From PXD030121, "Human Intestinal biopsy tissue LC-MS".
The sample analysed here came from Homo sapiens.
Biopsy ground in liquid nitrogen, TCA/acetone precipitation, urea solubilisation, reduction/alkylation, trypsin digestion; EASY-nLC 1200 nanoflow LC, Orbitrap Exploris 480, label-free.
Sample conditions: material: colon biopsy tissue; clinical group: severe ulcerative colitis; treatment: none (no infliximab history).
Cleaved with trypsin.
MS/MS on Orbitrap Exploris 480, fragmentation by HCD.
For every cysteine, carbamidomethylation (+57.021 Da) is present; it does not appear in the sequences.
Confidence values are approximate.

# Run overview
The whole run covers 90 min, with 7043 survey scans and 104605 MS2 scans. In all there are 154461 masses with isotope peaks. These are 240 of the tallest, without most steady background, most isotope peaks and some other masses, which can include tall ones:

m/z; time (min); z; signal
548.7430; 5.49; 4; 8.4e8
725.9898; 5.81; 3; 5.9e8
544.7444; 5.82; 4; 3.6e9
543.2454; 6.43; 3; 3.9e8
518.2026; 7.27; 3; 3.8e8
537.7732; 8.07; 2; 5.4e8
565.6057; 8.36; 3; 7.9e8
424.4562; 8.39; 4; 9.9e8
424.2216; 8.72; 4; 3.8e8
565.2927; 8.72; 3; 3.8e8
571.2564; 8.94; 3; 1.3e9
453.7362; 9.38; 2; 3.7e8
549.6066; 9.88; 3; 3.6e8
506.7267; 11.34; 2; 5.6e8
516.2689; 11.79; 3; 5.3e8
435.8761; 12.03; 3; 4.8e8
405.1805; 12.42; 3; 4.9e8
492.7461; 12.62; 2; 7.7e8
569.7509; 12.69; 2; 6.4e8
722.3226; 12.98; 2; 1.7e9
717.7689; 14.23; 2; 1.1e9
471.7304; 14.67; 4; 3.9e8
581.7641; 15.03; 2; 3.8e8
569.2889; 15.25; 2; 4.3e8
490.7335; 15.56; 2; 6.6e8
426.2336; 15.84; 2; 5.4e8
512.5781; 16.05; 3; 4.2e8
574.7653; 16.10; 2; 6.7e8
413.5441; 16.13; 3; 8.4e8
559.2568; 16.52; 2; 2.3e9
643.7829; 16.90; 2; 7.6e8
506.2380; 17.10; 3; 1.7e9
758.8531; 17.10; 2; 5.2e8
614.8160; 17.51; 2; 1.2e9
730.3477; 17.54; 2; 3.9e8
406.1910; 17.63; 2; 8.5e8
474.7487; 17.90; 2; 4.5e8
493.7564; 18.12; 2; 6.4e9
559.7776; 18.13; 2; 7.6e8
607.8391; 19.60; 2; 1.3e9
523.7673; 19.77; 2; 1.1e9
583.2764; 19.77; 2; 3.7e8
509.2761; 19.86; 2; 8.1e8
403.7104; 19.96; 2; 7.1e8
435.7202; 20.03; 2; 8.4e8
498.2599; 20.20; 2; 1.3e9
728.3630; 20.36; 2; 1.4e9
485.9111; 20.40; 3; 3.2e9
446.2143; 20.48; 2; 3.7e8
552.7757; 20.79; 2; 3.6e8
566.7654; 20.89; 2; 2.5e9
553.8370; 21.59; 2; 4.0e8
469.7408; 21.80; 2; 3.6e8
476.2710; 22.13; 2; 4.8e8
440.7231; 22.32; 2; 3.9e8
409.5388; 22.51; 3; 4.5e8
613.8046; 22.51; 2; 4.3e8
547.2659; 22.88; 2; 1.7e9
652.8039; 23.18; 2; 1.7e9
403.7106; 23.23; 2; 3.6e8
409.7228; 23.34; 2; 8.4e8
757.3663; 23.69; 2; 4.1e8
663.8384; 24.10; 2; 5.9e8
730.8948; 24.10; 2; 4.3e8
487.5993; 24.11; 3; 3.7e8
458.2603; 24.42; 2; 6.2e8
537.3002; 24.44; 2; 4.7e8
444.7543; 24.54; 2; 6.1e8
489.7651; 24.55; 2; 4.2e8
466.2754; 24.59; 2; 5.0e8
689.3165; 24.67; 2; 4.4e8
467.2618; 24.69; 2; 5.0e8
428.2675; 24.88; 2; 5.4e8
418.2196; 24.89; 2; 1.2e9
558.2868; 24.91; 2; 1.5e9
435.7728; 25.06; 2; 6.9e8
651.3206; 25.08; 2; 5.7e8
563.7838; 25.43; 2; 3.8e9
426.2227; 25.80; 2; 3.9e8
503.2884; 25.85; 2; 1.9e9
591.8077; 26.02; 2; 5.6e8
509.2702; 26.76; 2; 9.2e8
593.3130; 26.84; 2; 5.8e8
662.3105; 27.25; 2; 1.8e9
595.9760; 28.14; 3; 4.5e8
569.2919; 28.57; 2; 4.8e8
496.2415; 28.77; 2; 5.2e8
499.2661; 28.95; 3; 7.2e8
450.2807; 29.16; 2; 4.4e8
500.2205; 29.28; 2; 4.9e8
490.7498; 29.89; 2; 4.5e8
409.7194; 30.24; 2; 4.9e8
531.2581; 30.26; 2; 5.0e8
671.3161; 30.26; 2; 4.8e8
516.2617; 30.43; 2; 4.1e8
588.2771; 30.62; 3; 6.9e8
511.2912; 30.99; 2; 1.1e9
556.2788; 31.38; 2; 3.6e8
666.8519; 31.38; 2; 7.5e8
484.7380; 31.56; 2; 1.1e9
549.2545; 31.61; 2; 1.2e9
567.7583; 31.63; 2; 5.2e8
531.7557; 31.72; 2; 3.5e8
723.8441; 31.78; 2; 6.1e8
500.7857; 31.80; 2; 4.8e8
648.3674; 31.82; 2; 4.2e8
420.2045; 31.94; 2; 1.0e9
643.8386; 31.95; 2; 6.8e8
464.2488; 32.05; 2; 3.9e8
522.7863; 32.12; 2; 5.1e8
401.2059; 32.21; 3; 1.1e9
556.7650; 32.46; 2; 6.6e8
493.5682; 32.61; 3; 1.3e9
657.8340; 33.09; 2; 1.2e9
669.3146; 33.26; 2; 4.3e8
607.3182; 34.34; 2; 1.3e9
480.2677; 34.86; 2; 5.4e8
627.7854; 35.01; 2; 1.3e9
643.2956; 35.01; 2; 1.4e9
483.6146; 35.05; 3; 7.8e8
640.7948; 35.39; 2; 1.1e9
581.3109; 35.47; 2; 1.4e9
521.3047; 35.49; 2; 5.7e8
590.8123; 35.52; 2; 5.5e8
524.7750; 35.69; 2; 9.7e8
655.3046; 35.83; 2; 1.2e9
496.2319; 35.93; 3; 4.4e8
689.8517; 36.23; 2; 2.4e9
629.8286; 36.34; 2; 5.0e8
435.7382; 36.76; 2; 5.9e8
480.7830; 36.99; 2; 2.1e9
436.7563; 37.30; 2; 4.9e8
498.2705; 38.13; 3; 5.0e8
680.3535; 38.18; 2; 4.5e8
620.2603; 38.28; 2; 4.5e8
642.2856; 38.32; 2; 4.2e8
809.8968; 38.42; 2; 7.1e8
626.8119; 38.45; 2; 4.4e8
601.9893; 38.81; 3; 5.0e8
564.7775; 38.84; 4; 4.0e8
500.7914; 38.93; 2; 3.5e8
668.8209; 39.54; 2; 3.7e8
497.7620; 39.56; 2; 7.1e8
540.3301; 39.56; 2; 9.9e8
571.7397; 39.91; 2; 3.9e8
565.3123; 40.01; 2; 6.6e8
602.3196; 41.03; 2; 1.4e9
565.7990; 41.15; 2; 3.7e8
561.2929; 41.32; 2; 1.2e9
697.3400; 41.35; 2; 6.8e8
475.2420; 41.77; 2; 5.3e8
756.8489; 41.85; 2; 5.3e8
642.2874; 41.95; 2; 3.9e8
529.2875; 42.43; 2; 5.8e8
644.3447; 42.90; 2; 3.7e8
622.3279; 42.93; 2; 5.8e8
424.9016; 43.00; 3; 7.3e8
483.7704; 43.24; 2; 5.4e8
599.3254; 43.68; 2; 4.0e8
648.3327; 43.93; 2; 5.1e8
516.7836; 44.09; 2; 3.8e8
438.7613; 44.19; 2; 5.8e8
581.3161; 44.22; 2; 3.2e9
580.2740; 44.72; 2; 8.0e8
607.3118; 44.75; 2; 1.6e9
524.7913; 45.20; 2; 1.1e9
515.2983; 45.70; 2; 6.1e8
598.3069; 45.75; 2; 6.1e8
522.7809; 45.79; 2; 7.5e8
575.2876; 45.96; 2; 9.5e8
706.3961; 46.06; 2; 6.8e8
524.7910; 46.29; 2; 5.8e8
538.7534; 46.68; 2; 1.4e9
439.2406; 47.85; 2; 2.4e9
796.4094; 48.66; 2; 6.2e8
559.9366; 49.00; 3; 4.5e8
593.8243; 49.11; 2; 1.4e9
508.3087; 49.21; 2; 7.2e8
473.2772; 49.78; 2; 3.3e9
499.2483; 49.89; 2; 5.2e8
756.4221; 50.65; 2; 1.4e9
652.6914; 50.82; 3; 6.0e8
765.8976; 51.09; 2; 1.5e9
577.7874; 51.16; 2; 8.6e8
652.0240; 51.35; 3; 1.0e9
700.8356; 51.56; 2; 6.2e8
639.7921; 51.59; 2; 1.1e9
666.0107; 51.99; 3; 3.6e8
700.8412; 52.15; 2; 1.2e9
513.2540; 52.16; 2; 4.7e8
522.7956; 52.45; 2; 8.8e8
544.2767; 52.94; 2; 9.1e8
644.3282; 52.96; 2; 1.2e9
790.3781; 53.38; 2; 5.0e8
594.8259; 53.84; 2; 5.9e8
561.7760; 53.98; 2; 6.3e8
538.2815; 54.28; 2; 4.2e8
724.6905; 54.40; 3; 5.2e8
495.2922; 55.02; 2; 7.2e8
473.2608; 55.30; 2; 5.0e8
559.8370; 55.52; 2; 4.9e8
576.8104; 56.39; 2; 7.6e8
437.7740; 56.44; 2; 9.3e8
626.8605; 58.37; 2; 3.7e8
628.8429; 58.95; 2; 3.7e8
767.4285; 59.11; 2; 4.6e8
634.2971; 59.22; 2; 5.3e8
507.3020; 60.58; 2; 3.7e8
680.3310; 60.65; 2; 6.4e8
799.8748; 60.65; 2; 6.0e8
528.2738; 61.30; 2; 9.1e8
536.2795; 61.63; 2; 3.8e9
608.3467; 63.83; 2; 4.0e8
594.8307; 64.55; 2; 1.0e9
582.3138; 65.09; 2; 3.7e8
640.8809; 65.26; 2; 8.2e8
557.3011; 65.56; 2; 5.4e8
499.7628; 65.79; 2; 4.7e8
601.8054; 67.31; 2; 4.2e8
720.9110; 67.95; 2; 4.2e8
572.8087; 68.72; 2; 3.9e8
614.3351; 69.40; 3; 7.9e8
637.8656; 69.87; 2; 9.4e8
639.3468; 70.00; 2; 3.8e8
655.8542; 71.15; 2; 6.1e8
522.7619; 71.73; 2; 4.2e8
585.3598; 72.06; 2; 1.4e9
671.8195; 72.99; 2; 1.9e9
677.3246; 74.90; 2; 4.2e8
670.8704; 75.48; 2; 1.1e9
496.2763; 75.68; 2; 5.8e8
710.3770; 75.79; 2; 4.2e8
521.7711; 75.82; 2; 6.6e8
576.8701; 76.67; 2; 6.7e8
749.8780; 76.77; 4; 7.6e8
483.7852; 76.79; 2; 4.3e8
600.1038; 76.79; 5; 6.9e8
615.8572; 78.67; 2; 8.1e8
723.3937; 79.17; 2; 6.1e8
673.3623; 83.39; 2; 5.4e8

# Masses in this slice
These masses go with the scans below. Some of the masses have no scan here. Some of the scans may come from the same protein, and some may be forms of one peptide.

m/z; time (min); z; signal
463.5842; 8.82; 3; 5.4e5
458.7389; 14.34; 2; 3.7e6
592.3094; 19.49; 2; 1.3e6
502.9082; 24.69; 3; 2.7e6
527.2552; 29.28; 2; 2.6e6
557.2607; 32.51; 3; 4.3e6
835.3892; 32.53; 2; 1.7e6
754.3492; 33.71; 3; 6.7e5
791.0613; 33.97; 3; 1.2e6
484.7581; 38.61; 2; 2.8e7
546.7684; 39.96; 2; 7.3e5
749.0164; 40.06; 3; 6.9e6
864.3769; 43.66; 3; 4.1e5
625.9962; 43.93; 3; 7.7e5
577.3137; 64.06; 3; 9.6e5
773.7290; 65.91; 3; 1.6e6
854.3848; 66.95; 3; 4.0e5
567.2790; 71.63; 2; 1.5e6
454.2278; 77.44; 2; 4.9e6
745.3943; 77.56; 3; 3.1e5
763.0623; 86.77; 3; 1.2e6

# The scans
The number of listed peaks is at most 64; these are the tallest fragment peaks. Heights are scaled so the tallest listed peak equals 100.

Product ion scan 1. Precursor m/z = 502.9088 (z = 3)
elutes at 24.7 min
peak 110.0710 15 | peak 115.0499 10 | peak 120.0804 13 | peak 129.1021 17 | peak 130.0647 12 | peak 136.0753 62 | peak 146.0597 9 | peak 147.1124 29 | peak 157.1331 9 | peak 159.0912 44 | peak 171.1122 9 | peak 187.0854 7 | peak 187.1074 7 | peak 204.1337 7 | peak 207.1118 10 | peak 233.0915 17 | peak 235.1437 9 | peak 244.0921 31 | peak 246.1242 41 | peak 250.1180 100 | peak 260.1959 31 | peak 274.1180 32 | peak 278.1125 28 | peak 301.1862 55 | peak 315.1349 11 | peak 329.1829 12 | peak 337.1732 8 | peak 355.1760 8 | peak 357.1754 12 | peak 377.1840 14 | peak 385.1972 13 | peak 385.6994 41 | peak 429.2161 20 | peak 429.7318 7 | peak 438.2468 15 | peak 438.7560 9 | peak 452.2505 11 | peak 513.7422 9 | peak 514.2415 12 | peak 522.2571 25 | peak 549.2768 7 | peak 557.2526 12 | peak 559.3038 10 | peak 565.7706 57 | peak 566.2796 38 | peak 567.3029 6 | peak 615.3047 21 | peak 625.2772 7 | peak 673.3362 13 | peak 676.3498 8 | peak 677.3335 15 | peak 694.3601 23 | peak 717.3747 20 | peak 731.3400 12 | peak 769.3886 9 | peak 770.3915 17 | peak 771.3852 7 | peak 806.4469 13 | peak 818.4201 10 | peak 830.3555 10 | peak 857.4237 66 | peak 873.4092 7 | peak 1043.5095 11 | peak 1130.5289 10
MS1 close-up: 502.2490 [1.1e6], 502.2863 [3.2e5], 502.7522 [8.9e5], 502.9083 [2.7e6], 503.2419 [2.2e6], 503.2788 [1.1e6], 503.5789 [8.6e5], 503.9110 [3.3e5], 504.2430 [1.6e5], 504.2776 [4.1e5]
Candidate sequences:
1. NYVSWYQQHPGK (99%)
Protein: Immunoglobulin lambda variable 2-11 (IGLV2-11, P01706) (or a close relative)
Ion assignments: y1 (147.1124), y2 (204.1337), y3 (301.1862), y4 (438.2468), y6 (694.3601), y7 (857.4237), y7^2 (429.2161), y8 (1043.5095), y8^2 (522.2571), y9 (1130.5289), y9^2 (565.7706), y10^2 (615.3047), b2 (278.1125), b3 (377.1840), y1-H2O (129.1021), y2-NH3 (187.1074), y5-NH3 (549.2768), y6-NH3 (677.3335), y8-NH3^2 (513.7422), y9-NH3^2 (557.2526), a2 (250.1180), int SW-CO (246.1242), int SW (274.1180), immonium H (110.0710), immonium Y (136.0753), immonium W (159.0912)

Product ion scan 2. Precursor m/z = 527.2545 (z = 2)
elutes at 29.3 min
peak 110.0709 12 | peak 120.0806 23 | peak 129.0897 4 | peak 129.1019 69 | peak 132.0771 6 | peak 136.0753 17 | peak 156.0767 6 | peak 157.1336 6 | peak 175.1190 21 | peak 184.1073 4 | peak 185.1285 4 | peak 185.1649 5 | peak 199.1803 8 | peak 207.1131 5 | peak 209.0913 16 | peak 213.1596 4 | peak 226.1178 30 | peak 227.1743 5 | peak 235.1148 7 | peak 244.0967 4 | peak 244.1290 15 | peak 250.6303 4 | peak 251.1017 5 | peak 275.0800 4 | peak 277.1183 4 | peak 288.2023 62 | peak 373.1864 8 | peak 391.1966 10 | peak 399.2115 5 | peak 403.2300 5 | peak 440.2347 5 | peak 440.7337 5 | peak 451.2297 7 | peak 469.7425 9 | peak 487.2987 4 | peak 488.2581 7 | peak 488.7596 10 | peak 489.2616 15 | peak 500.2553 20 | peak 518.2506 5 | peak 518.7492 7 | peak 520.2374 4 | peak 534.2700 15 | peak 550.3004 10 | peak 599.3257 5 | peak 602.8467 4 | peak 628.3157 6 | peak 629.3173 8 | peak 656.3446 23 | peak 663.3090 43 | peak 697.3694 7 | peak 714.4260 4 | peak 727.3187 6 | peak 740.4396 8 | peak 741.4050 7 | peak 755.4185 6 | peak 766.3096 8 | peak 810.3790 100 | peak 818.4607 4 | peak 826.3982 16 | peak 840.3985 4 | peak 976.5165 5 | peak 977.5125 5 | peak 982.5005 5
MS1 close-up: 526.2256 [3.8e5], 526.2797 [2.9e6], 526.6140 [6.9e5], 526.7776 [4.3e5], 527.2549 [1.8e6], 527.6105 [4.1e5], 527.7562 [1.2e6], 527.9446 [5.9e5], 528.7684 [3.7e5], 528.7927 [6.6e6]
Candidate sequences:
1. DKFEMDLR (99%)
Protein: Plasmalemma vesicle-associated protein (PLVAP, Q9BX97)
Ion assignments: y1 (175.1190), y2 (288.2023), y3 (403.2300), y4 (534.2700), y5 (663.3090), y6 (810.3790), y7^2 (469.7425), b2 (244.1290), b3 (391.1966), b4 (520.2374), b6 (766.3096), b2-H2O (226.1178), b3-H2O (373.1864), precursor-H2O^2 (518.2506), int FE (277.1183), immonium F (120.0806), precursor-H2O^2 iso1 (518.7492)
Probable second peptide in the scan: AIHEVFEVGVTSHR (3+, m/z 527.61): b2 (185.1285), y3 (399.2115), b4 (451.2297), y4 (500.2553), b5 (550.3004), y5 (599.3257), y6 (656.3446), b6 (697.3694), y7 (755.4185), b9 (982.5005)

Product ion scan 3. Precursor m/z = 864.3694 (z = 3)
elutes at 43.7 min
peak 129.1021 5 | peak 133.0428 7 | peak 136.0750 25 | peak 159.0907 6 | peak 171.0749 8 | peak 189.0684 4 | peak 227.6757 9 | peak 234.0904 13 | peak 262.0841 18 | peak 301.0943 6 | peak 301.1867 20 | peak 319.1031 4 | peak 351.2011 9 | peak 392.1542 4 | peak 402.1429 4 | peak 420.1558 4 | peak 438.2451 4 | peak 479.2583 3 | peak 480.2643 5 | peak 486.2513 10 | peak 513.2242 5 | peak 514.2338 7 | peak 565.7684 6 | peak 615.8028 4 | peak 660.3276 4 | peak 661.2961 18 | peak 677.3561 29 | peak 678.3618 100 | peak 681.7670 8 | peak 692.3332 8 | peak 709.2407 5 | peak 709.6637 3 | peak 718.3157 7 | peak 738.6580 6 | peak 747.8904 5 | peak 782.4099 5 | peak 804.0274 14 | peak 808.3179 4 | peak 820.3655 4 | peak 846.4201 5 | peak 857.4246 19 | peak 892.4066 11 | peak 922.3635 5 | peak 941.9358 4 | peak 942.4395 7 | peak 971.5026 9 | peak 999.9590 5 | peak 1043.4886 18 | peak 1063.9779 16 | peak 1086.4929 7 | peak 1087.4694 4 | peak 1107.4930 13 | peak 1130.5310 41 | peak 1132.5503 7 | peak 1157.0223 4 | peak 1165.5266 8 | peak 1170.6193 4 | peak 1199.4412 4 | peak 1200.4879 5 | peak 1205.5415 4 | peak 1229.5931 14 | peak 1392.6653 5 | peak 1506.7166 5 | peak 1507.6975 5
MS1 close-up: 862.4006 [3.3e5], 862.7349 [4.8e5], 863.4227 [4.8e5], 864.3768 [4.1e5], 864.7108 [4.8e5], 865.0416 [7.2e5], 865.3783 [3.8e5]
Against scan 1, this peptide measures about 1084.38 Da heavier. Recurring here: that scan's y3, y4, y7, y8, y9 and y9^2.
Candidate sequences:
1. CTGTSSDVGGYNYVSWYQQHPGK (90%)
Protein: Immunoglobulin lambda variable 2-11 (IGLV2-11, P01706) (or a close relative)
Ion assignments: y3 (301.1867), y4 (438.2451), y7 (857.4246), y8 (1043.4886), y9 (1130.5310), y9^2 (565.7684), y10 (1229.5931), y11 (1392.6653), y12 (1506.7166), y15^2 (892.4066), y16^2 (941.9358), y19^2 (1086.4929), y21^2 (1165.5266), b2 (262.0841), b3 (319.1031), b4 (420.1558), b7 (709.2407), b8 (808.3179), b10 (922.3635), b12 (1199.4412), y1-H2O (129.1021), y21-NH3^2 (1157.0223), b3-H2O (301.0943), b4-H2O (402.1429), a1 (133.0428), a2 (234.0904), int GGYN (392.1542), immonium Y (136.0750), immonium W (159.0907), y16^2 iso1 (942.4395)

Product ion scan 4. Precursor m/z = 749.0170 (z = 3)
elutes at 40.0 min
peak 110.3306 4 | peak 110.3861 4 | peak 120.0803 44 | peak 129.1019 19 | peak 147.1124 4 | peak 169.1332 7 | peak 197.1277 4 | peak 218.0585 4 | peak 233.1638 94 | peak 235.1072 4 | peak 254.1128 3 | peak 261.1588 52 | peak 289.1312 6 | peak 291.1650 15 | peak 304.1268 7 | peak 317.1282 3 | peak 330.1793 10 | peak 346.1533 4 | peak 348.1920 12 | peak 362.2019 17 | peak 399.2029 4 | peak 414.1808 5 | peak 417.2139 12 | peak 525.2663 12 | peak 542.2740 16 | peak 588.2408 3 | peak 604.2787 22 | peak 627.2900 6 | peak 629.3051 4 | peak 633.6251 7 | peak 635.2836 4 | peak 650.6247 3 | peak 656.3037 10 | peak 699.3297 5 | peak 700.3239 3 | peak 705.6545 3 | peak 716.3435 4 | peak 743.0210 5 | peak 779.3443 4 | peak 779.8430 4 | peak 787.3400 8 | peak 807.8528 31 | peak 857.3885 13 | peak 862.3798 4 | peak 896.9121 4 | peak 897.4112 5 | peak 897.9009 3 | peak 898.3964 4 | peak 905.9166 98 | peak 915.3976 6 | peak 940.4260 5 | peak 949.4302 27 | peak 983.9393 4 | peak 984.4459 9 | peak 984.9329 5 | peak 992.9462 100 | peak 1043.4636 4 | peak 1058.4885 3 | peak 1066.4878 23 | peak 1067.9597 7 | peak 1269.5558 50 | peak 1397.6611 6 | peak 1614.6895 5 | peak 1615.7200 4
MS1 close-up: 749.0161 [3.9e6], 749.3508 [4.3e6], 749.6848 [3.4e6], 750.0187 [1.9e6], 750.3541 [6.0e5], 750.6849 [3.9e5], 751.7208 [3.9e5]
Candidate sequences:
1. IFSSPVGCKPEQQMMYAGSK (99%)
Protein: Glia maturation factor beta (GMFB, P60983) (or a close relative)
Ion assignments: y1 (147.1124), y3 (291.1650), y4 (362.2019), y5 (525.2663), y6 (656.3037), y7 (787.3400), y8 (915.3976), y9 (1043.4636), y11 (1269.5558), y11^2 (635.2836), y12 (1397.6611), y12^2 (699.3297), y13^2 (779.3443), y14 (1614.6895), y14^2 (807.8528), y15^2 (857.3885), y16^2 (905.9166), y17^2 (949.4302), y18^2 (992.9462), y19^2 (1066.4878), b2 (261.1588), b3 (348.1920), y1-H2O (129.1019), y16-H2O^2 (896.9121), y17-H2O^2 (940.4260), y18-H2O^2 (983.9393), y18-NH3^2 (984.4459), b3-H2O (330.1793), b4-H2O (417.2139), a2 (233.1638), precursor-H2O^3 (743.0210), int PV-CO (169.1332), int PV (197.1277), int GC (218.0585), int FS (235.1072), int CK (289.1312), int VGC (317.1282), int GCK (346.1533), int PVGC (414.1808), int PVGCK (542.2740), immonium F (120.0803), y13^2 iso1 (779.8430), y16-H2O^2 iso1 (897.4112)

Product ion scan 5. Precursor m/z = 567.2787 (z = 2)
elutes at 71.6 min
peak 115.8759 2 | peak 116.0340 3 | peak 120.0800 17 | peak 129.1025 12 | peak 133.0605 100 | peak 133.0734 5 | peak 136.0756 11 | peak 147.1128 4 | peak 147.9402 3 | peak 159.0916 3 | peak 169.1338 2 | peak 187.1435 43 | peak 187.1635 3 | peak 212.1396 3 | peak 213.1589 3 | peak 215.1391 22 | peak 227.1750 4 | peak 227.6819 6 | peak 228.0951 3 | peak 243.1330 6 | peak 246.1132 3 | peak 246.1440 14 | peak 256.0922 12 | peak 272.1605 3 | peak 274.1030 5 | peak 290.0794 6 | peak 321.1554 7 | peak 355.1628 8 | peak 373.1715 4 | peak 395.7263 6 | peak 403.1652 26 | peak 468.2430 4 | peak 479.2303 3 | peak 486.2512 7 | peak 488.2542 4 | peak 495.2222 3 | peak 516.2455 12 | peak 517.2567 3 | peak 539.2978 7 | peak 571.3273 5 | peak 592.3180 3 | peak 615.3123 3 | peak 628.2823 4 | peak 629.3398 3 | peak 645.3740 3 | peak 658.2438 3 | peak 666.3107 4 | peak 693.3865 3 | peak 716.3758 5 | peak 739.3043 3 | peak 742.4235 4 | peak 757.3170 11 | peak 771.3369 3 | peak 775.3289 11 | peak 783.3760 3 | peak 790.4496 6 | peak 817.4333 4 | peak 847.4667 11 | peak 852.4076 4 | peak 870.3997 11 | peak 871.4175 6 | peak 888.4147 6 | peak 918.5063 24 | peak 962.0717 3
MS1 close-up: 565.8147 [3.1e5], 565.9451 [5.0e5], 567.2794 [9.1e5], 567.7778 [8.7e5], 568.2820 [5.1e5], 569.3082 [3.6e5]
Candidate sequences:
1. DGTVLCELIN (99%)
Protein: Transgelin-2 (TAGLN2, P37802)
Ion assignments: y1 (133.0605), y2 (246.1440), b3 (274.1030), b4 (373.1715), b5 (486.2512), b7 (775.3289), b8 (888.4147), y1-NH3 (116.0340), b3-H2O (256.0922), b4-H2O (355.1628), b5-H2O (468.2430), b7-H2O (757.3170), b8-H2O (870.3997), int LCE (403.1652), int LCEL (516.2455)

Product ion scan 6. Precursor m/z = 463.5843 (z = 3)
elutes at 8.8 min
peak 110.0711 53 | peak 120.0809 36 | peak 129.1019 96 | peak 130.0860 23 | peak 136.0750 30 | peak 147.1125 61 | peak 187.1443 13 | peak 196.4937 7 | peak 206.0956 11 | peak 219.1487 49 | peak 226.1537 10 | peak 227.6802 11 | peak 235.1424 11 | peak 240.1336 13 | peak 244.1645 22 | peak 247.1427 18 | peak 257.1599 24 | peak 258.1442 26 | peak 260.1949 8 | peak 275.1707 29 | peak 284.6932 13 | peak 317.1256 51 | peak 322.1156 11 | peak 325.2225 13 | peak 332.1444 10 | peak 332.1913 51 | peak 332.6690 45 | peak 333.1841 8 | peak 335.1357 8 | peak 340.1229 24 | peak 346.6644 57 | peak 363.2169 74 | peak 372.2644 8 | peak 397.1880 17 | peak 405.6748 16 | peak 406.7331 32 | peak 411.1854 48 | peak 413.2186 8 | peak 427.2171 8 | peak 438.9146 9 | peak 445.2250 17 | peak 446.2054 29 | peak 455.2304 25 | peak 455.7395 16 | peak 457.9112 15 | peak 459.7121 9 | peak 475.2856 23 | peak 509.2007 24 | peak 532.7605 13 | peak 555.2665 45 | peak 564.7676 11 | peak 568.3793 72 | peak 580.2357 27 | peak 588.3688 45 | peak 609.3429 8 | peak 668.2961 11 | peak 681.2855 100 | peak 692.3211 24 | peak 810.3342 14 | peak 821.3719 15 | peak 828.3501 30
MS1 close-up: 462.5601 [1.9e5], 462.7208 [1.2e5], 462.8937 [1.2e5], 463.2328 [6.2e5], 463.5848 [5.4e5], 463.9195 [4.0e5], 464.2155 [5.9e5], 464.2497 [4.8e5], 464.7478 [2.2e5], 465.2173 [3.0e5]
Candidate sequences:
1. RPWDHEPVKPK (99%)
Protein: Prolyl 3-hydroxylase 3 (P3H3, Q8IVL6)
Ion assignments: y1 (147.1125), y2 (244.1645), y3 (372.2644), y5 (568.3793), y5^2 (284.6932), b4 (555.2665), b5 (692.3211), b5^2 (346.6644), b6 (821.3719), b6^2 (411.1854), b7^2 (459.7121), y1-H2O (129.1019), y1-NH3 (130.0860), y2-H2O (226.1537), precursor-NH3^3 (457.9112), int PVK (325.2225), immonium H (110.0711)

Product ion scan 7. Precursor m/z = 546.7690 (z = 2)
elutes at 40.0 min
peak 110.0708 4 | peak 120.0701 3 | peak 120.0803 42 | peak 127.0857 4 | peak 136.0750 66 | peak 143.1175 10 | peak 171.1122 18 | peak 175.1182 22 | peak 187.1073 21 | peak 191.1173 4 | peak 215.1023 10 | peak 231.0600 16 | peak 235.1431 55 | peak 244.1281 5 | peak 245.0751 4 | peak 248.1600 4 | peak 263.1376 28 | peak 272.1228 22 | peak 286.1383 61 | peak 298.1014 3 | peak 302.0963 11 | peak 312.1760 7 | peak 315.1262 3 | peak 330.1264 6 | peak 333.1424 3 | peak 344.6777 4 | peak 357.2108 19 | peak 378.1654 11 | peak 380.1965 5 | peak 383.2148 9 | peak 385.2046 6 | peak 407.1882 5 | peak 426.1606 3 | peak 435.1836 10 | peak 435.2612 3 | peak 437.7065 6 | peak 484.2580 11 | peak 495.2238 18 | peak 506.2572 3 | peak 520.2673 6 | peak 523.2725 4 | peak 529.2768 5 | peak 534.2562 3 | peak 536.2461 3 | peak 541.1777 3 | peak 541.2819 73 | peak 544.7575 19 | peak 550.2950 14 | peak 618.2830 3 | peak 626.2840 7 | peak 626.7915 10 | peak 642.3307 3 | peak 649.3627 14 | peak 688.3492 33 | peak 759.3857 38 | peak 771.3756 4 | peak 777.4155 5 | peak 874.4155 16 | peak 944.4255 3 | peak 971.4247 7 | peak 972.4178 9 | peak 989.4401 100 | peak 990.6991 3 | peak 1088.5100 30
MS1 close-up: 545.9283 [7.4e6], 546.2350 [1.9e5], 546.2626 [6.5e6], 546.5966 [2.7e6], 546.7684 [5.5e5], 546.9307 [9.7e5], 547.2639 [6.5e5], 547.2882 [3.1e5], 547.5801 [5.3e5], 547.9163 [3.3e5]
Candidate sequences:
1. EDAQVDLFR (90%)
Protein: Multidrug resistance-associated protein 1 (ABCC1, P33527)
Ion assignments: y1 (175.1182), y4 (550.2950), y5 (649.3627), y6 (777.4155), b2 (245.0751), b3-H2O (298.1014), b4-H2O (426.1606), immonium F (120.0803)
Probable second peptide in the scan: LGDVYVNDAFGTAHR (3+, m/z 545.60): b2 (171.1122), b3 (286.1383), y2 (312.1760), y3 (383.2148), b4 (385.2046), y4 (484.2580), y5 (541.2819), y6 (688.3492), y7 (759.3857), y8 (874.4155)

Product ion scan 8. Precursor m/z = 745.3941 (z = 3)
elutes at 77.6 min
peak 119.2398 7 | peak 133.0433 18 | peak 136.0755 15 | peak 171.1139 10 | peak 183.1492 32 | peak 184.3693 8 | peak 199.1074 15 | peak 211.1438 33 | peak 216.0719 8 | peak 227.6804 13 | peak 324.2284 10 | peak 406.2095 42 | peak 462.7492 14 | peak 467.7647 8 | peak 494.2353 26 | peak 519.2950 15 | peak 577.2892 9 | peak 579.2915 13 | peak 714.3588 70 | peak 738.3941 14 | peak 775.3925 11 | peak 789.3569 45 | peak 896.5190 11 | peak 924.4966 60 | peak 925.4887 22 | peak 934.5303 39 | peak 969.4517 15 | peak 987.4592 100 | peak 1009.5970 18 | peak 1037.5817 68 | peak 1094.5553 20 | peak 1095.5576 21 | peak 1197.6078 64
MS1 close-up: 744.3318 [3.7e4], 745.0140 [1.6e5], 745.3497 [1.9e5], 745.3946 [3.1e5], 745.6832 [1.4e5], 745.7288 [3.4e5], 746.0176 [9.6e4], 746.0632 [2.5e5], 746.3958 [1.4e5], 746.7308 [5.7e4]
Candidate sequences:
1. RMESPIPILPLPTPDAETEK (90%)
Protein: Septin-5 (SEPTIN5, Q99719)
Ion assignments: y5 (577.2892), y7 (789.3569), y9 (987.4592), y9^2 (494.2353), y11 (1197.6078), b6 (714.3588), b7^2 (406.2095), b8 (924.4966), b8^2 (462.7492), b9 (1037.5817), b9^2 (519.2950), y9-H2O (969.4517), int PT-CO (171.1139), int PI-CO (183.1492), int PT (199.1074), int PI (211.1438), int IPI (324.2284)

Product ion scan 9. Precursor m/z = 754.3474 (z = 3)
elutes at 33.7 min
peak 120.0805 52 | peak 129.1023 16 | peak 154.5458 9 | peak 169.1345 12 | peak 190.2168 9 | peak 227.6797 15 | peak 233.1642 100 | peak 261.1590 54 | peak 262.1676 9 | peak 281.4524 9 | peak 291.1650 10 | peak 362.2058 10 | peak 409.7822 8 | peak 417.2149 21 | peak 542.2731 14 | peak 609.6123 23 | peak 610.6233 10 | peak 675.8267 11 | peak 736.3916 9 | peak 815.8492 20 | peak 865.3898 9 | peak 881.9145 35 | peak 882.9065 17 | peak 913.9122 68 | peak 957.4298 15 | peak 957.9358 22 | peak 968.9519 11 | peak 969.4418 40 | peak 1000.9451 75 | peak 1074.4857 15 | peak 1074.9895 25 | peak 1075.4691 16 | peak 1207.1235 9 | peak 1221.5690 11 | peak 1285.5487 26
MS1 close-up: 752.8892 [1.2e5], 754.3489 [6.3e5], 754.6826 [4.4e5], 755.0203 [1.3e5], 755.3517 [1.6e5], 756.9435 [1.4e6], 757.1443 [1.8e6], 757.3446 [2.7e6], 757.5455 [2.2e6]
Candidate sequences:
1. IFSSPVGCKPEQQM(ox)MYAGSK (50%)
2. IFSSPVGCKPEQQMM(ox)YAGSK (35%)
3. IFSSPVGCKP(ox)EQQMMYAGSK (5%)
Protein: Glia maturation factor beta (GMFB, P60983) (or a close relative)
Ion assignments (best match): y3 (291.1650), y4 (362.2058), y11 (1285.5487), y14^2 (815.8492), y15^2 (865.3898), y16^2 (913.9122), y17^2 (957.4298), y18^2 (1000.9451), y19^2 (1074.4857), b2 (261.1590), y1-H2O (129.1023), y16-CH4SO^2 (881.9145), y18-CH4SO^2 (968.9519), b4-H2O (417.2149), a2 (233.1642), int PVGCK (542.2731), immonium F (120.0805), y17^2 iso1 (957.9358), y19^2 iso1 (1074.9895)

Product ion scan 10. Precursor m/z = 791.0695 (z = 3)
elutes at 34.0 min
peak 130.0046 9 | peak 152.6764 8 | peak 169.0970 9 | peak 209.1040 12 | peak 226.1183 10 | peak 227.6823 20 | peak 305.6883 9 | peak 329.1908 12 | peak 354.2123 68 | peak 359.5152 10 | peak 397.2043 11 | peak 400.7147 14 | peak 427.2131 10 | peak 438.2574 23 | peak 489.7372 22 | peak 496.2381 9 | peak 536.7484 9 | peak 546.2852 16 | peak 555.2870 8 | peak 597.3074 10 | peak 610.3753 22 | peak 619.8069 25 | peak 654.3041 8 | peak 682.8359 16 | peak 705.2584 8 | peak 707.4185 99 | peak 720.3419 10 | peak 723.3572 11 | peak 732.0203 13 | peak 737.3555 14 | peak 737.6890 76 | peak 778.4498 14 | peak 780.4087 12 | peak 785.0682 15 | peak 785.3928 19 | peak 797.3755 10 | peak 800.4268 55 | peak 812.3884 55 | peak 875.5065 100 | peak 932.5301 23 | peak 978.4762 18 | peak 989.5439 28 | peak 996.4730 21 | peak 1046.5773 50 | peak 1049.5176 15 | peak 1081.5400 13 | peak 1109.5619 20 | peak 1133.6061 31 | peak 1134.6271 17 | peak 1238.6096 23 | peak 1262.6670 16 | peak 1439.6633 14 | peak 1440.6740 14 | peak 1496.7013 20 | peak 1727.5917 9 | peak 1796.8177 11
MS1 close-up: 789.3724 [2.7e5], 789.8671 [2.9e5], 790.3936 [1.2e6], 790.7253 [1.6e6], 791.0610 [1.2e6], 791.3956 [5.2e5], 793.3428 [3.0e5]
Candidate sequences:
1. RPSQGAAGSPSLESGGGPAPPALGPR (99%)
Protein: Cytokine receptor common subunit beta (CSF2RB, P32927)
Ion assignments: y3 (329.1908), y6 (610.3753), y6^2 (305.6883), y7 (707.4185), y7^2 (354.2123), y8 (778.4498), y9 (875.5065), y9^2 (438.2574), y10 (932.5301), y11 (989.5439), y12 (1046.5773), y13 (1133.6061), y17^2 (780.4087), b6 (597.3074), b9 (812.3884), b11 (996.4730), b12 (1109.5619), b12^2 (555.2870), b13 (1238.6096), b13^2 (619.8069), b16 (1439.6633), b16^2 (720.3419), b17 (1496.7013), b18^2 (797.3755), b11-H2O (978.4762), b11-H2O^2 (489.7372), b12-H2O^2 (546.2852), b15-H2O^2 (682.8359), precursor-H2O^3 (785.0682), precursor-NH3^3 (785.3928), int PA (169.0970), int GPA (226.1183), int PSLE (427.2131), b16 iso1 (1440.6740)

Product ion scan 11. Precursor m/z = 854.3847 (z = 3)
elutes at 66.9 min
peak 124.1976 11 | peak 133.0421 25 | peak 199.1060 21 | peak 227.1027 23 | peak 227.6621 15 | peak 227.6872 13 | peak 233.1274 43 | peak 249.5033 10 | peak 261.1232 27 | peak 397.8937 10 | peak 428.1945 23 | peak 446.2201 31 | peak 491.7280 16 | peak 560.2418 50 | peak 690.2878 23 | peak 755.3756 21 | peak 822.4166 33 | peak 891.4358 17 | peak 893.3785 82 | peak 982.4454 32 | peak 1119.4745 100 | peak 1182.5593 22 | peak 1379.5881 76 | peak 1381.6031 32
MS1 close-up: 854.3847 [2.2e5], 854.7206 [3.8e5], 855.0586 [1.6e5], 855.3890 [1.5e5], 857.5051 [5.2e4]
Candidate sequences:
1. MPQAPPSLCVTPYPEPSECSWK (90%)
Protein: Valine--tRNA ligase (VARS1, P26640)
Ion assignments: y7 (893.3785), y9 (1119.4745), y9^2 (560.2418), y11 (1379.5881), b4 (428.1945), b8 (822.4166), b9 (982.4454), b11 (1182.5593), int TP (199.1060), int PE (227.1027), int PY-CO (233.1274), int PY (261.1232), immonium C(cam) (133.0421)

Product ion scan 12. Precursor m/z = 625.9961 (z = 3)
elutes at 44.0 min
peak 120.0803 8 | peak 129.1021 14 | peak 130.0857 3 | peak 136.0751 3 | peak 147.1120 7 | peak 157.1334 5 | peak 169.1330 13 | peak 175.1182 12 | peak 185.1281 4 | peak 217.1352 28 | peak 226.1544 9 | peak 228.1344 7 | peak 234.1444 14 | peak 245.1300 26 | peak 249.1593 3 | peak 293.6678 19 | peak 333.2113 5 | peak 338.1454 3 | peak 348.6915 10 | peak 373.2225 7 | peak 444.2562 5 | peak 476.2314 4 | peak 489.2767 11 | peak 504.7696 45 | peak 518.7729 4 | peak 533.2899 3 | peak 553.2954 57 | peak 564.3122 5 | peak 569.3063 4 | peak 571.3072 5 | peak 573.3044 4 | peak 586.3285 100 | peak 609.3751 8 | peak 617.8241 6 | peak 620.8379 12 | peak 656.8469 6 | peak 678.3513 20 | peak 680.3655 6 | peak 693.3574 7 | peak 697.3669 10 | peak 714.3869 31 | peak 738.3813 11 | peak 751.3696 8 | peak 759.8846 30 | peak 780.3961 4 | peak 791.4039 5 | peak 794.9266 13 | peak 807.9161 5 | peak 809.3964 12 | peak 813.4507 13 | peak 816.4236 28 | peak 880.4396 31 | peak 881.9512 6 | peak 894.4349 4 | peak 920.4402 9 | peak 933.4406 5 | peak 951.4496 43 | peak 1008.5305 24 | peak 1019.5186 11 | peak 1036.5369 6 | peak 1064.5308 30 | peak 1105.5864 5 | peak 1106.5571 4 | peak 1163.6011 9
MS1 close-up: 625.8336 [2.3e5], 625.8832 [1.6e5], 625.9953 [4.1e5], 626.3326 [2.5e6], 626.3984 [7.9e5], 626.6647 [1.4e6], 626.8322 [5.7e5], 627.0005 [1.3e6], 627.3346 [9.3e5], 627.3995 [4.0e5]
Candidate sequences:
1. LMIYDVSK(carb)RPSGVPDR (30%)
Protein: Immunoglobulin lambda variable 2-11 (IGLV2-11, P01706), if the peptide is right
Ion assignments: y1 (175.1182), y10^2 (571.3072), y11^2 (620.8379), y12^2 (678.3513), y13^2 (759.8846), y14^2 (816.4236), y15^2 (881.9512), b2 (245.1300), y13-NH3^2 (751.3696), y14-NH3^2 (807.9161), a2 (217.1352), immonium Y (136.0751)

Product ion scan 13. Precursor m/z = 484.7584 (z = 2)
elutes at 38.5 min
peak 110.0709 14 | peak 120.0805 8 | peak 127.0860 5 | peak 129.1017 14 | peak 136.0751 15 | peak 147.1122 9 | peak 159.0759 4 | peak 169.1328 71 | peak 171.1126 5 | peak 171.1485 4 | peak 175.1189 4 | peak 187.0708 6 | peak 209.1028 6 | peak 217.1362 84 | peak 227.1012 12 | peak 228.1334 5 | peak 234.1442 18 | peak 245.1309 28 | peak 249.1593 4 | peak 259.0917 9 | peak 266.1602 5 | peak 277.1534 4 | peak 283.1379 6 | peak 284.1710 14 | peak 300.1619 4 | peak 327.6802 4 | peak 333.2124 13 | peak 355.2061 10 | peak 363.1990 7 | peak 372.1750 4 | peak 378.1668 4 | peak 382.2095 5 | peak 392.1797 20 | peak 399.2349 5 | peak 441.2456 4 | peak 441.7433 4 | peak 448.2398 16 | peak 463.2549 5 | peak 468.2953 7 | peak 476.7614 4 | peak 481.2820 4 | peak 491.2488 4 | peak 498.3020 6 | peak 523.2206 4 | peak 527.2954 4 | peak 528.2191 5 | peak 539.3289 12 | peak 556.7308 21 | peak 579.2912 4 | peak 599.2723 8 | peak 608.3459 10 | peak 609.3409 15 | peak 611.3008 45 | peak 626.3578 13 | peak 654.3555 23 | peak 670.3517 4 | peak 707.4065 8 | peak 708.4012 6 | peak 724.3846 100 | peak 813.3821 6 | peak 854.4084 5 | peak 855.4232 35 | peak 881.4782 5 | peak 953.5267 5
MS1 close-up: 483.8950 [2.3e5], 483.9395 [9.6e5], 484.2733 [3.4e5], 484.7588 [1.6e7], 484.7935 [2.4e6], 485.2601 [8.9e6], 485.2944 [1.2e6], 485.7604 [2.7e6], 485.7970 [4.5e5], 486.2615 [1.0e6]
Candidate sequences:
1. LMIYDVSK (99%)
Protein: Immunoglobulin lambda variable 2-11 (IGLV2-11, P01706)
Ion assignments: y1 (147.1122), y2 (234.1442), y3 (333.2124), y4 (448.2398), y5 (611.3008), y6 (724.3846), y7 (855.4232), b2 (245.1309), y1-H2O (129.1017), a2 (217.1362), int IY-CO (249.1593), int IY (277.1534), int YDV (378.1668), int IYD (392.1797), int IYDV (491.2488), int MIYD (523.2206), immonium Y (136.0751)

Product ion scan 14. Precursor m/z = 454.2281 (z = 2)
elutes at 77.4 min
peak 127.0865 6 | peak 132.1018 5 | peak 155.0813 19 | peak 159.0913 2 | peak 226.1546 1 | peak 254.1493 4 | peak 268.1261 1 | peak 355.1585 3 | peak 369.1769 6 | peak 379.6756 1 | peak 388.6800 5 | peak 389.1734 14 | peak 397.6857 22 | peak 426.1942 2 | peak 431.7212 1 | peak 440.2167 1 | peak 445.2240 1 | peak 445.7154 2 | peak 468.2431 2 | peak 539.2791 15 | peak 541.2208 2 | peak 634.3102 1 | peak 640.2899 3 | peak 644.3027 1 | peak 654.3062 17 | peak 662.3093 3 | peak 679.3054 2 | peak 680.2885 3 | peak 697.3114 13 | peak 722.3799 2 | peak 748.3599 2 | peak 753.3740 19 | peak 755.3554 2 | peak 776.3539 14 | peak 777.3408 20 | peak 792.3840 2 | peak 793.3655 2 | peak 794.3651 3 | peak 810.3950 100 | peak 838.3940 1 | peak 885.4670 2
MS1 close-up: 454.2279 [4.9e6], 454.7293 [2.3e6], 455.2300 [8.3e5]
Candidate sequences:
1. IFGTNENL (90%)
Protein: Small integral membrane protein 27 (SMIM27, A0A1B0GUW7)
Ion assignments: y1 (132.1018), y7 (794.3651), b6 (662.3093), b7 (776.3539), y7-NH3 (777.3408), b6-H2O (644.3027), a7 (748.3599), precursor-H2O^2 (445.2240), precursor-NH3^2 (445.7154)

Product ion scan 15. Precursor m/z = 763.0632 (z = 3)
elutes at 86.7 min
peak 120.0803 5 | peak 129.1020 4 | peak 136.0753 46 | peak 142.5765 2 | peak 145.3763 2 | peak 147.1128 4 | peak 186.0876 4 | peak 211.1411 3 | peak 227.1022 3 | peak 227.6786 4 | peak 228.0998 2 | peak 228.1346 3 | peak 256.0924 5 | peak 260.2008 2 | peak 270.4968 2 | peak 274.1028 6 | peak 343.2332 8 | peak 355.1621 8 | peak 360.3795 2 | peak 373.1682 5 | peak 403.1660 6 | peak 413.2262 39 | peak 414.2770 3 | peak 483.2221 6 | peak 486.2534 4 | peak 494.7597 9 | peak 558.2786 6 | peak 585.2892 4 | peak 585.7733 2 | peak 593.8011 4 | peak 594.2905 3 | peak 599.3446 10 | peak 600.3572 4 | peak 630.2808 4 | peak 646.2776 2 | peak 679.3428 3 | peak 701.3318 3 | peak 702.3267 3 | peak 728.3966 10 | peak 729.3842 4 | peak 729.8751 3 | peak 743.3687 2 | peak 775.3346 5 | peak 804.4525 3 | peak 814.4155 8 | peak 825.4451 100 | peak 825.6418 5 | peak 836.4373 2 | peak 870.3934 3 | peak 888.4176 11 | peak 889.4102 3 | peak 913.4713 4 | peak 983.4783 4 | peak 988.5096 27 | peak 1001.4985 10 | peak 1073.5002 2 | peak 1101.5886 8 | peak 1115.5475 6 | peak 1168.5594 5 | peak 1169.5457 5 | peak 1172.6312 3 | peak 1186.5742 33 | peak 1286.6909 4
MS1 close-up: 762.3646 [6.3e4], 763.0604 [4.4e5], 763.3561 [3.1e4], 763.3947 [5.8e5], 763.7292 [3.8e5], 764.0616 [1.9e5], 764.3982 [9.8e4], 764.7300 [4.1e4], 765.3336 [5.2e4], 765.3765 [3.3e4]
Relative to scan 5, the neutral mass is about 1153.62 Da heavier. Recurring here: that scan's b3, b4, b5, b7 and b8. Moved by the same mass: that scan's y1 to 1286.6909 (y12 here).
Candidate sequences:
1. DGTVLCELINALYPEGQAPVK (90%)
Protein: Transgelin-2 (TAGLN2, P37802)
Ion assignments: y1 (147.1128), y3 (343.2332), y4 (414.2770), y6 (599.3446), y7 (728.3966), y8 (825.4451), y8^2 (413.2262), y9 (988.5096), y9^2 (494.7597), y10 (1101.5886), y11 (1172.6312), y12 (1286.6909), b3 (274.1028), b4 (373.1682), b5 (486.2534), b6 (646.2776), b7 (775.3346), b8 (888.4176), b9 (1001.4985), b10 (1115.5475), b11 (1186.5742), y1-H2O (129.1020), b3-H2O (256.0924), b4-H2O (355.1621), b8-H2O (870.3934), b9-H2O (983.4783), b11-H2O (1168.5594), b11-NH3 (1169.5457), int NA (186.0876), int PE (227.1022), int IN (228.1346), int LCE (403.1660), int PEGQA (483.2221), immonium Y (136.0753)

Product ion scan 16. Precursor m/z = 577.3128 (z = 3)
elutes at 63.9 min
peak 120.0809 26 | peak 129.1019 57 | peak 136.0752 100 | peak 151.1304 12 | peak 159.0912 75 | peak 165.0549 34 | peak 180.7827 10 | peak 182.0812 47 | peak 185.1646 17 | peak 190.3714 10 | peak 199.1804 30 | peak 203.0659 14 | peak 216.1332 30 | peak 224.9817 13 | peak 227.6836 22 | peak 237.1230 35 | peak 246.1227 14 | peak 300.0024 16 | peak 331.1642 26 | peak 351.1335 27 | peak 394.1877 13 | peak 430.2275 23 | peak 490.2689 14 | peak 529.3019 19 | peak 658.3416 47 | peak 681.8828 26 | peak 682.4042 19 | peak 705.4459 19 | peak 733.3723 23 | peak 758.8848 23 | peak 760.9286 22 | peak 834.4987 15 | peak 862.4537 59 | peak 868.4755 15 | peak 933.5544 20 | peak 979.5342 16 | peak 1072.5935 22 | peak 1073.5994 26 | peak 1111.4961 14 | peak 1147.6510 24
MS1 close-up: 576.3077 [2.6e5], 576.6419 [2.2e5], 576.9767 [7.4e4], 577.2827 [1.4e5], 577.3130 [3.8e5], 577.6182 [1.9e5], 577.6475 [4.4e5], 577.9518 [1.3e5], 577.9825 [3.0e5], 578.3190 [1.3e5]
Candidate sequences:
1. SKDVVEPLLRPQWY (99%)
Protein: Valine--tRNA ligase (VARS1, P26640)
Ion assignments: y1 (182.0812), y6 (862.4537), y8 (1072.5935), b2 (216.1332), b3 (331.1642), b4 (430.2275), b5 (529.3019), b6 (658.3416), b8 (868.4755), b12^2 (681.8828), immonium Y (136.0752), immonium W (159.0912), y8 iso1 (1073.5994)

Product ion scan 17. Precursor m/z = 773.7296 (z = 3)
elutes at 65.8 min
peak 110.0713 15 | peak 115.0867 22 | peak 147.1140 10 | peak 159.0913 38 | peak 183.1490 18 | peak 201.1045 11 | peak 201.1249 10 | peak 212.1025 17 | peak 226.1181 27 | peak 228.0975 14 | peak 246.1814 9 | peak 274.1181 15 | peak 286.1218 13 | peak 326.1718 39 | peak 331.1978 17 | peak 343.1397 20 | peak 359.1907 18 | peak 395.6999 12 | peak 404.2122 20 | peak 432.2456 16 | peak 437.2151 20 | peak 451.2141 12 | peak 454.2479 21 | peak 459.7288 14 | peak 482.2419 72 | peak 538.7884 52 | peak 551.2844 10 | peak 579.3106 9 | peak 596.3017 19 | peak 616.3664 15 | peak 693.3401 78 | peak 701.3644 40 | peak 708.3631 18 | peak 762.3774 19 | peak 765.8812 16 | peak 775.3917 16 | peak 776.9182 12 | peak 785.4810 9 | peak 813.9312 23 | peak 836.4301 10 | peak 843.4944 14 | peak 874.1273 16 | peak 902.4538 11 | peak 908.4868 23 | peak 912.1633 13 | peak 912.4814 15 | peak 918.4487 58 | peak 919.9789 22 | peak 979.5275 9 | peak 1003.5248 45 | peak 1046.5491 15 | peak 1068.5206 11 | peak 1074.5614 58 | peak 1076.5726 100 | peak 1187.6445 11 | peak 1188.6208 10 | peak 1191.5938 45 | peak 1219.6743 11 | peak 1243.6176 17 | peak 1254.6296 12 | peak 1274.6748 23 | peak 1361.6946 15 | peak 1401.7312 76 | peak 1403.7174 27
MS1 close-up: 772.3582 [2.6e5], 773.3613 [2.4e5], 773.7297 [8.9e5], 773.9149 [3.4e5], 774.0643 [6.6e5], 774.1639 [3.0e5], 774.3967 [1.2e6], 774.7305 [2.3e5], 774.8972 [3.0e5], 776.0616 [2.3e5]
Candidate sequences:
1. PMGPVPNPQPIDPASLEEFKR (90%)
Protein: Plasmalemma vesicle-associated protein (PLVAP, Q9BX97)
Ion assignments: y5 (708.3631), y7 (908.4868), y8 (979.5275), y9 (1076.5726), y9^2 (538.7884), y10 (1191.5938), y10^2 (596.3017), y12 (1401.7312), y12^2 (701.3644), y14^2 (813.9312), b3 (286.1218), b5 (482.2419), b7 (693.3401), b9 (918.4487), b12 (1243.6176), a2 (201.1045), a5 (454.2479), int SL (201.1249), int PN (212.1025), int PQ (226.1181), int PID (326.1718), int PNPQ (437.2151), int PQPID (551.2844)

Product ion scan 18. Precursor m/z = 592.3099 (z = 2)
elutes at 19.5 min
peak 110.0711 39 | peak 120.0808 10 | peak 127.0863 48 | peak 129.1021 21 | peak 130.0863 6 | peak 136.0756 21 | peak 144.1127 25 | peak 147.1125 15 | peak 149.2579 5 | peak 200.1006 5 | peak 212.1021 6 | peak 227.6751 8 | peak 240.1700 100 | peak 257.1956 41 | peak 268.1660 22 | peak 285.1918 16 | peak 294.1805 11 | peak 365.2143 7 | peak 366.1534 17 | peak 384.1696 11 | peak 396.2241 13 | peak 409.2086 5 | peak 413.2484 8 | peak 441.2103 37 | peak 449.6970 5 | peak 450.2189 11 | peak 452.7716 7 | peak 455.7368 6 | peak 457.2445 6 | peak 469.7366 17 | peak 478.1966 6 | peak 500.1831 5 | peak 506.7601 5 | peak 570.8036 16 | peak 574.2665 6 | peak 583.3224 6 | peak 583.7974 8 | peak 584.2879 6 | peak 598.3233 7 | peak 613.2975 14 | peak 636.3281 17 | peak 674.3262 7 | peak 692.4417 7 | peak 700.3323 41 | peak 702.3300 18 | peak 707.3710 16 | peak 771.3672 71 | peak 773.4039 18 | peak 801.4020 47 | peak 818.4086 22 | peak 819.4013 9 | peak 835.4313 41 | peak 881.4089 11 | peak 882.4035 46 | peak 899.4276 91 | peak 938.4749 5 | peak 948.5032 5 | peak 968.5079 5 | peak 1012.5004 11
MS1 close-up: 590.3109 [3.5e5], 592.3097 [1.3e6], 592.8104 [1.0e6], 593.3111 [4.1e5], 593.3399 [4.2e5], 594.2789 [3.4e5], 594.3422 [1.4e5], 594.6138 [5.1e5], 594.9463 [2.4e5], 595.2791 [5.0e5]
Candidate sequences:
1. K(carb)IQASTM(ox)AFK (90%)
Protein: Transgelin-2 (TAGLN2, P37802)
Ion assignments: y1 (147.1125), y2 (294.1805), y3 (365.2143), y5 (613.2975), y6 (700.3323), y7 (771.3672), y8 (899.4276), y8^2 (450.2189), y9 (1012.5004), y9^2 (506.7601), b2 (285.1918), b3 (413.2484), b7 (819.4013), y1-H2O (129.1021), y1-NH3 (130.0863), y7-CH4SO (707.3710), y8-CH4SO (835.4313), y8-H2O (881.4089), y8-NH3 (882.4035), y8-H2O^2 (441.2103), b2-NH3 (268.1660), b3-NH3 (396.2241), a1 (144.1127), a2 (257.1956), precursor-NH3^2 (583.7974), int QA (200.1006), immonium F (120.0808)

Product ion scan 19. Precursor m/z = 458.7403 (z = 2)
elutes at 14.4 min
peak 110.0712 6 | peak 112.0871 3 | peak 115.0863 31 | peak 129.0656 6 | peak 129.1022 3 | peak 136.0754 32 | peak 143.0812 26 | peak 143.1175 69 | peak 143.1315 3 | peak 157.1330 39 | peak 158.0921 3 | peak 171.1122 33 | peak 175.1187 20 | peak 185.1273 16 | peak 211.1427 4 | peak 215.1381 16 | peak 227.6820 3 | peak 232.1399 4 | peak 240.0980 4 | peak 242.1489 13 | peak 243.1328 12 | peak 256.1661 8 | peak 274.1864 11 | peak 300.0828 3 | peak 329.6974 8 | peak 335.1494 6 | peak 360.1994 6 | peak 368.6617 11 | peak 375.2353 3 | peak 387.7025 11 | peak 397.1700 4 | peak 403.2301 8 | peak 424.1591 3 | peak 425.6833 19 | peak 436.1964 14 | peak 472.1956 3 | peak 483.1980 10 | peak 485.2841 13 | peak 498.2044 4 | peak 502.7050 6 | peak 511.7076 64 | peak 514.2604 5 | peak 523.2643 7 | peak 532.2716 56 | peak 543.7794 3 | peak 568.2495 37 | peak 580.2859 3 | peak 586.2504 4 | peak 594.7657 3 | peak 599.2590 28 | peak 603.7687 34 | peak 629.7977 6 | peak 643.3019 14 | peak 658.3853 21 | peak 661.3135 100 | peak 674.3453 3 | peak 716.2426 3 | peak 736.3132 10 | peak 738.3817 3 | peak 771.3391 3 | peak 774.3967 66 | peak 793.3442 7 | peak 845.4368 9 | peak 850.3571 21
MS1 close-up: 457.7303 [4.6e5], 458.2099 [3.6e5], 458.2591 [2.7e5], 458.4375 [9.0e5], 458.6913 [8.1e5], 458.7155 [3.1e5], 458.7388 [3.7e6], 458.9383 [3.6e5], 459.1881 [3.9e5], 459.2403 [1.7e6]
Candidate sequences:
1. AALEEVER (50%)
2. AALEEEVR (40%)
Ion assignments (best match): y1 (175.1187), y3 (403.2301), y4 (532.2716), y5 (661.3135), y6 (774.3967), y6^2 (387.7025), y7 (845.4368), b2 (143.0812), b3 (256.1661), y1-NH3 (158.0921), y4-H2O (514.2604), y5-H2O (643.3019), a2 (115.0863), immonium R-NH3 (112.0871)

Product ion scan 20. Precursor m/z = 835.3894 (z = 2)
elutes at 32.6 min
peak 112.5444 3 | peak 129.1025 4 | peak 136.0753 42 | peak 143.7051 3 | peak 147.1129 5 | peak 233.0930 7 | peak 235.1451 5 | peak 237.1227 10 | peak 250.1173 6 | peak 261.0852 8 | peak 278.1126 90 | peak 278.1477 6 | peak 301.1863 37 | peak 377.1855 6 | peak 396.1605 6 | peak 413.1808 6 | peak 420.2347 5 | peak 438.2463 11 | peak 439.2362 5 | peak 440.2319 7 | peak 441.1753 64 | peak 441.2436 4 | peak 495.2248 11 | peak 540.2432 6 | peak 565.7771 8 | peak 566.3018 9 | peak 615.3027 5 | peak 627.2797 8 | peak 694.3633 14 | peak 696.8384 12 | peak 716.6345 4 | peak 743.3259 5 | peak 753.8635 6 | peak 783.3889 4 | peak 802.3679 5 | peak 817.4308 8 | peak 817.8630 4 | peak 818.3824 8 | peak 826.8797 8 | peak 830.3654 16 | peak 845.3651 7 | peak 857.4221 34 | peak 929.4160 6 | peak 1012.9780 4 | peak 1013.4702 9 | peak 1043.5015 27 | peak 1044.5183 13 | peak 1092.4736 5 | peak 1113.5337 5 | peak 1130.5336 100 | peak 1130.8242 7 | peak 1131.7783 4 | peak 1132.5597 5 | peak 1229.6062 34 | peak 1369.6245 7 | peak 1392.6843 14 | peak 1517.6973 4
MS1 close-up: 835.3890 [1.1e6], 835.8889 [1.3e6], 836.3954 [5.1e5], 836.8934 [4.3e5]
Compared with scan 1, the neutral mass is about 163.06 Da heavier. Recurring here: that scan's y3, y4, y6, y7, y8, y9, y9^2 and y10^2. Moved by the same mass: that scan's b2 to 441.1753 (b3 here), b3 to 540.2432 (b4 here).
Candidate sequences:
1. YNYVSWYQQHPGK (99%)
Protein: Immunoglobulin lambda variable 2-11 (IGLV2-11, P01706) (or a close relative)
Ion assignments: y1 (147.1129), y3 (301.1863), y4 (438.2463), y5 (566.3018), y6 (694.3633), y7 (857.4221), y8 (1043.5015), y9 (1130.5336), y9^2 (565.7771), y10 (1229.6062), y10^2 (615.3027), y11 (1392.6843), y11^2 (696.8384), y12^2 (753.8635), b2 (278.1126), b3 (441.1753), b4 (540.2432), b5 (627.2797), y1-H2O (129.1025), y4-H2O (420.2347), b2-NH3 (261.0852), a2 (250.1173), a3 (413.1808), precursor-NH3^2 (826.8797), immonium Y (136.0753)

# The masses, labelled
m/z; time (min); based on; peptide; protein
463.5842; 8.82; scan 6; RPWDHEPVKPK; P3H3
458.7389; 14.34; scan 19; AALEEVER (uncertain); -
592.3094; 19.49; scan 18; K(carb)IQASTM(ox)AFK; TAGLN2
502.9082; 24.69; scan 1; NYVSWYQQHPGK; IGLV2-11 (or a close relative)
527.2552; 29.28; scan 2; DKFEMDLR; PLVAP
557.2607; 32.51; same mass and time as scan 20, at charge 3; YNYVSWYQQHPGK; IGLV2-11 (or a close relative)
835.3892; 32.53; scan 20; YNYVSWYQQHPGK; IGLV2-11 (or a close relative)
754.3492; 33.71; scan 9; IFSSPVGCKPEQQM(ox)MYAGSK (site uncertain); GMFB (or a close relative)
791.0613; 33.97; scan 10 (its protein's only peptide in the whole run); RPSQGAAGSPSLESGGGPAPPALGPR; CSF2RB (rests on one peptide)
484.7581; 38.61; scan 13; LMIYDVSK; IGLV2-11
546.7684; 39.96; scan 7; EDAQVDLFR; ABCC1
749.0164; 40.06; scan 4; IFSSPVGCKPEQQMMYAGSK; GMFB (or a close relative)
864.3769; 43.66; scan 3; CTGTSSDVGGYNYVSWYQQHPGK; IGLV2-11 (or a close relative)
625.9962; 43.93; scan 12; LMIYDVSK(carb)RPSGVPDR (only a guess); IGLV2-11, if the peptide is right
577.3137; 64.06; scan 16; SKDVVEPLLRPQWY; VARS1
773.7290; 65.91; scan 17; PMGPVPNPQPIDPASLEEFKR; PLVAP
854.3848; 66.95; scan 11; MPQAPPSLCVTPYPEPSECSWK; VARS1
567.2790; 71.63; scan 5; DGTVLCELIN; TAGLN2
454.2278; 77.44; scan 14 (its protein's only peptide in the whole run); IFGTNENL; SMIM27 (rests on one peptide)
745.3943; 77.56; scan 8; RMESPIPILPLPTPDAETEK; SEPTIN5
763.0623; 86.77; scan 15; DGTVLCELINALYPEGQAPVK; TAGLN2

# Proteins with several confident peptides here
- Scans 1, 3, 13 and 20: 4 peptides of Immunoglobulin lambda variable 2-11 (IGLV2-11, P01706). These scans cover residues 41-63 and 67-74 of its 119 residues. 3 of the peptides could also come from a close relative. Scan 12 may belong here too.
- Scans 2 and 17: 2 peptides of Plasmalemma vesicle-associated protein (PLVAP, Q9BX97). These scans cover residues 231-238 and 403-423 of its 442 residues.
- Scans 5, 15 and 18: 3 peptides of Transgelin-2 (TAGLN2, P37802). These scans cover residues 58-88 of its 199 residues.
- Scans 11 and 16: 2 peptides of Valine--tRNA ligase (VARS1, P26640). These scans cover residues 666-679 and 1079-1100 of its 1264 residues.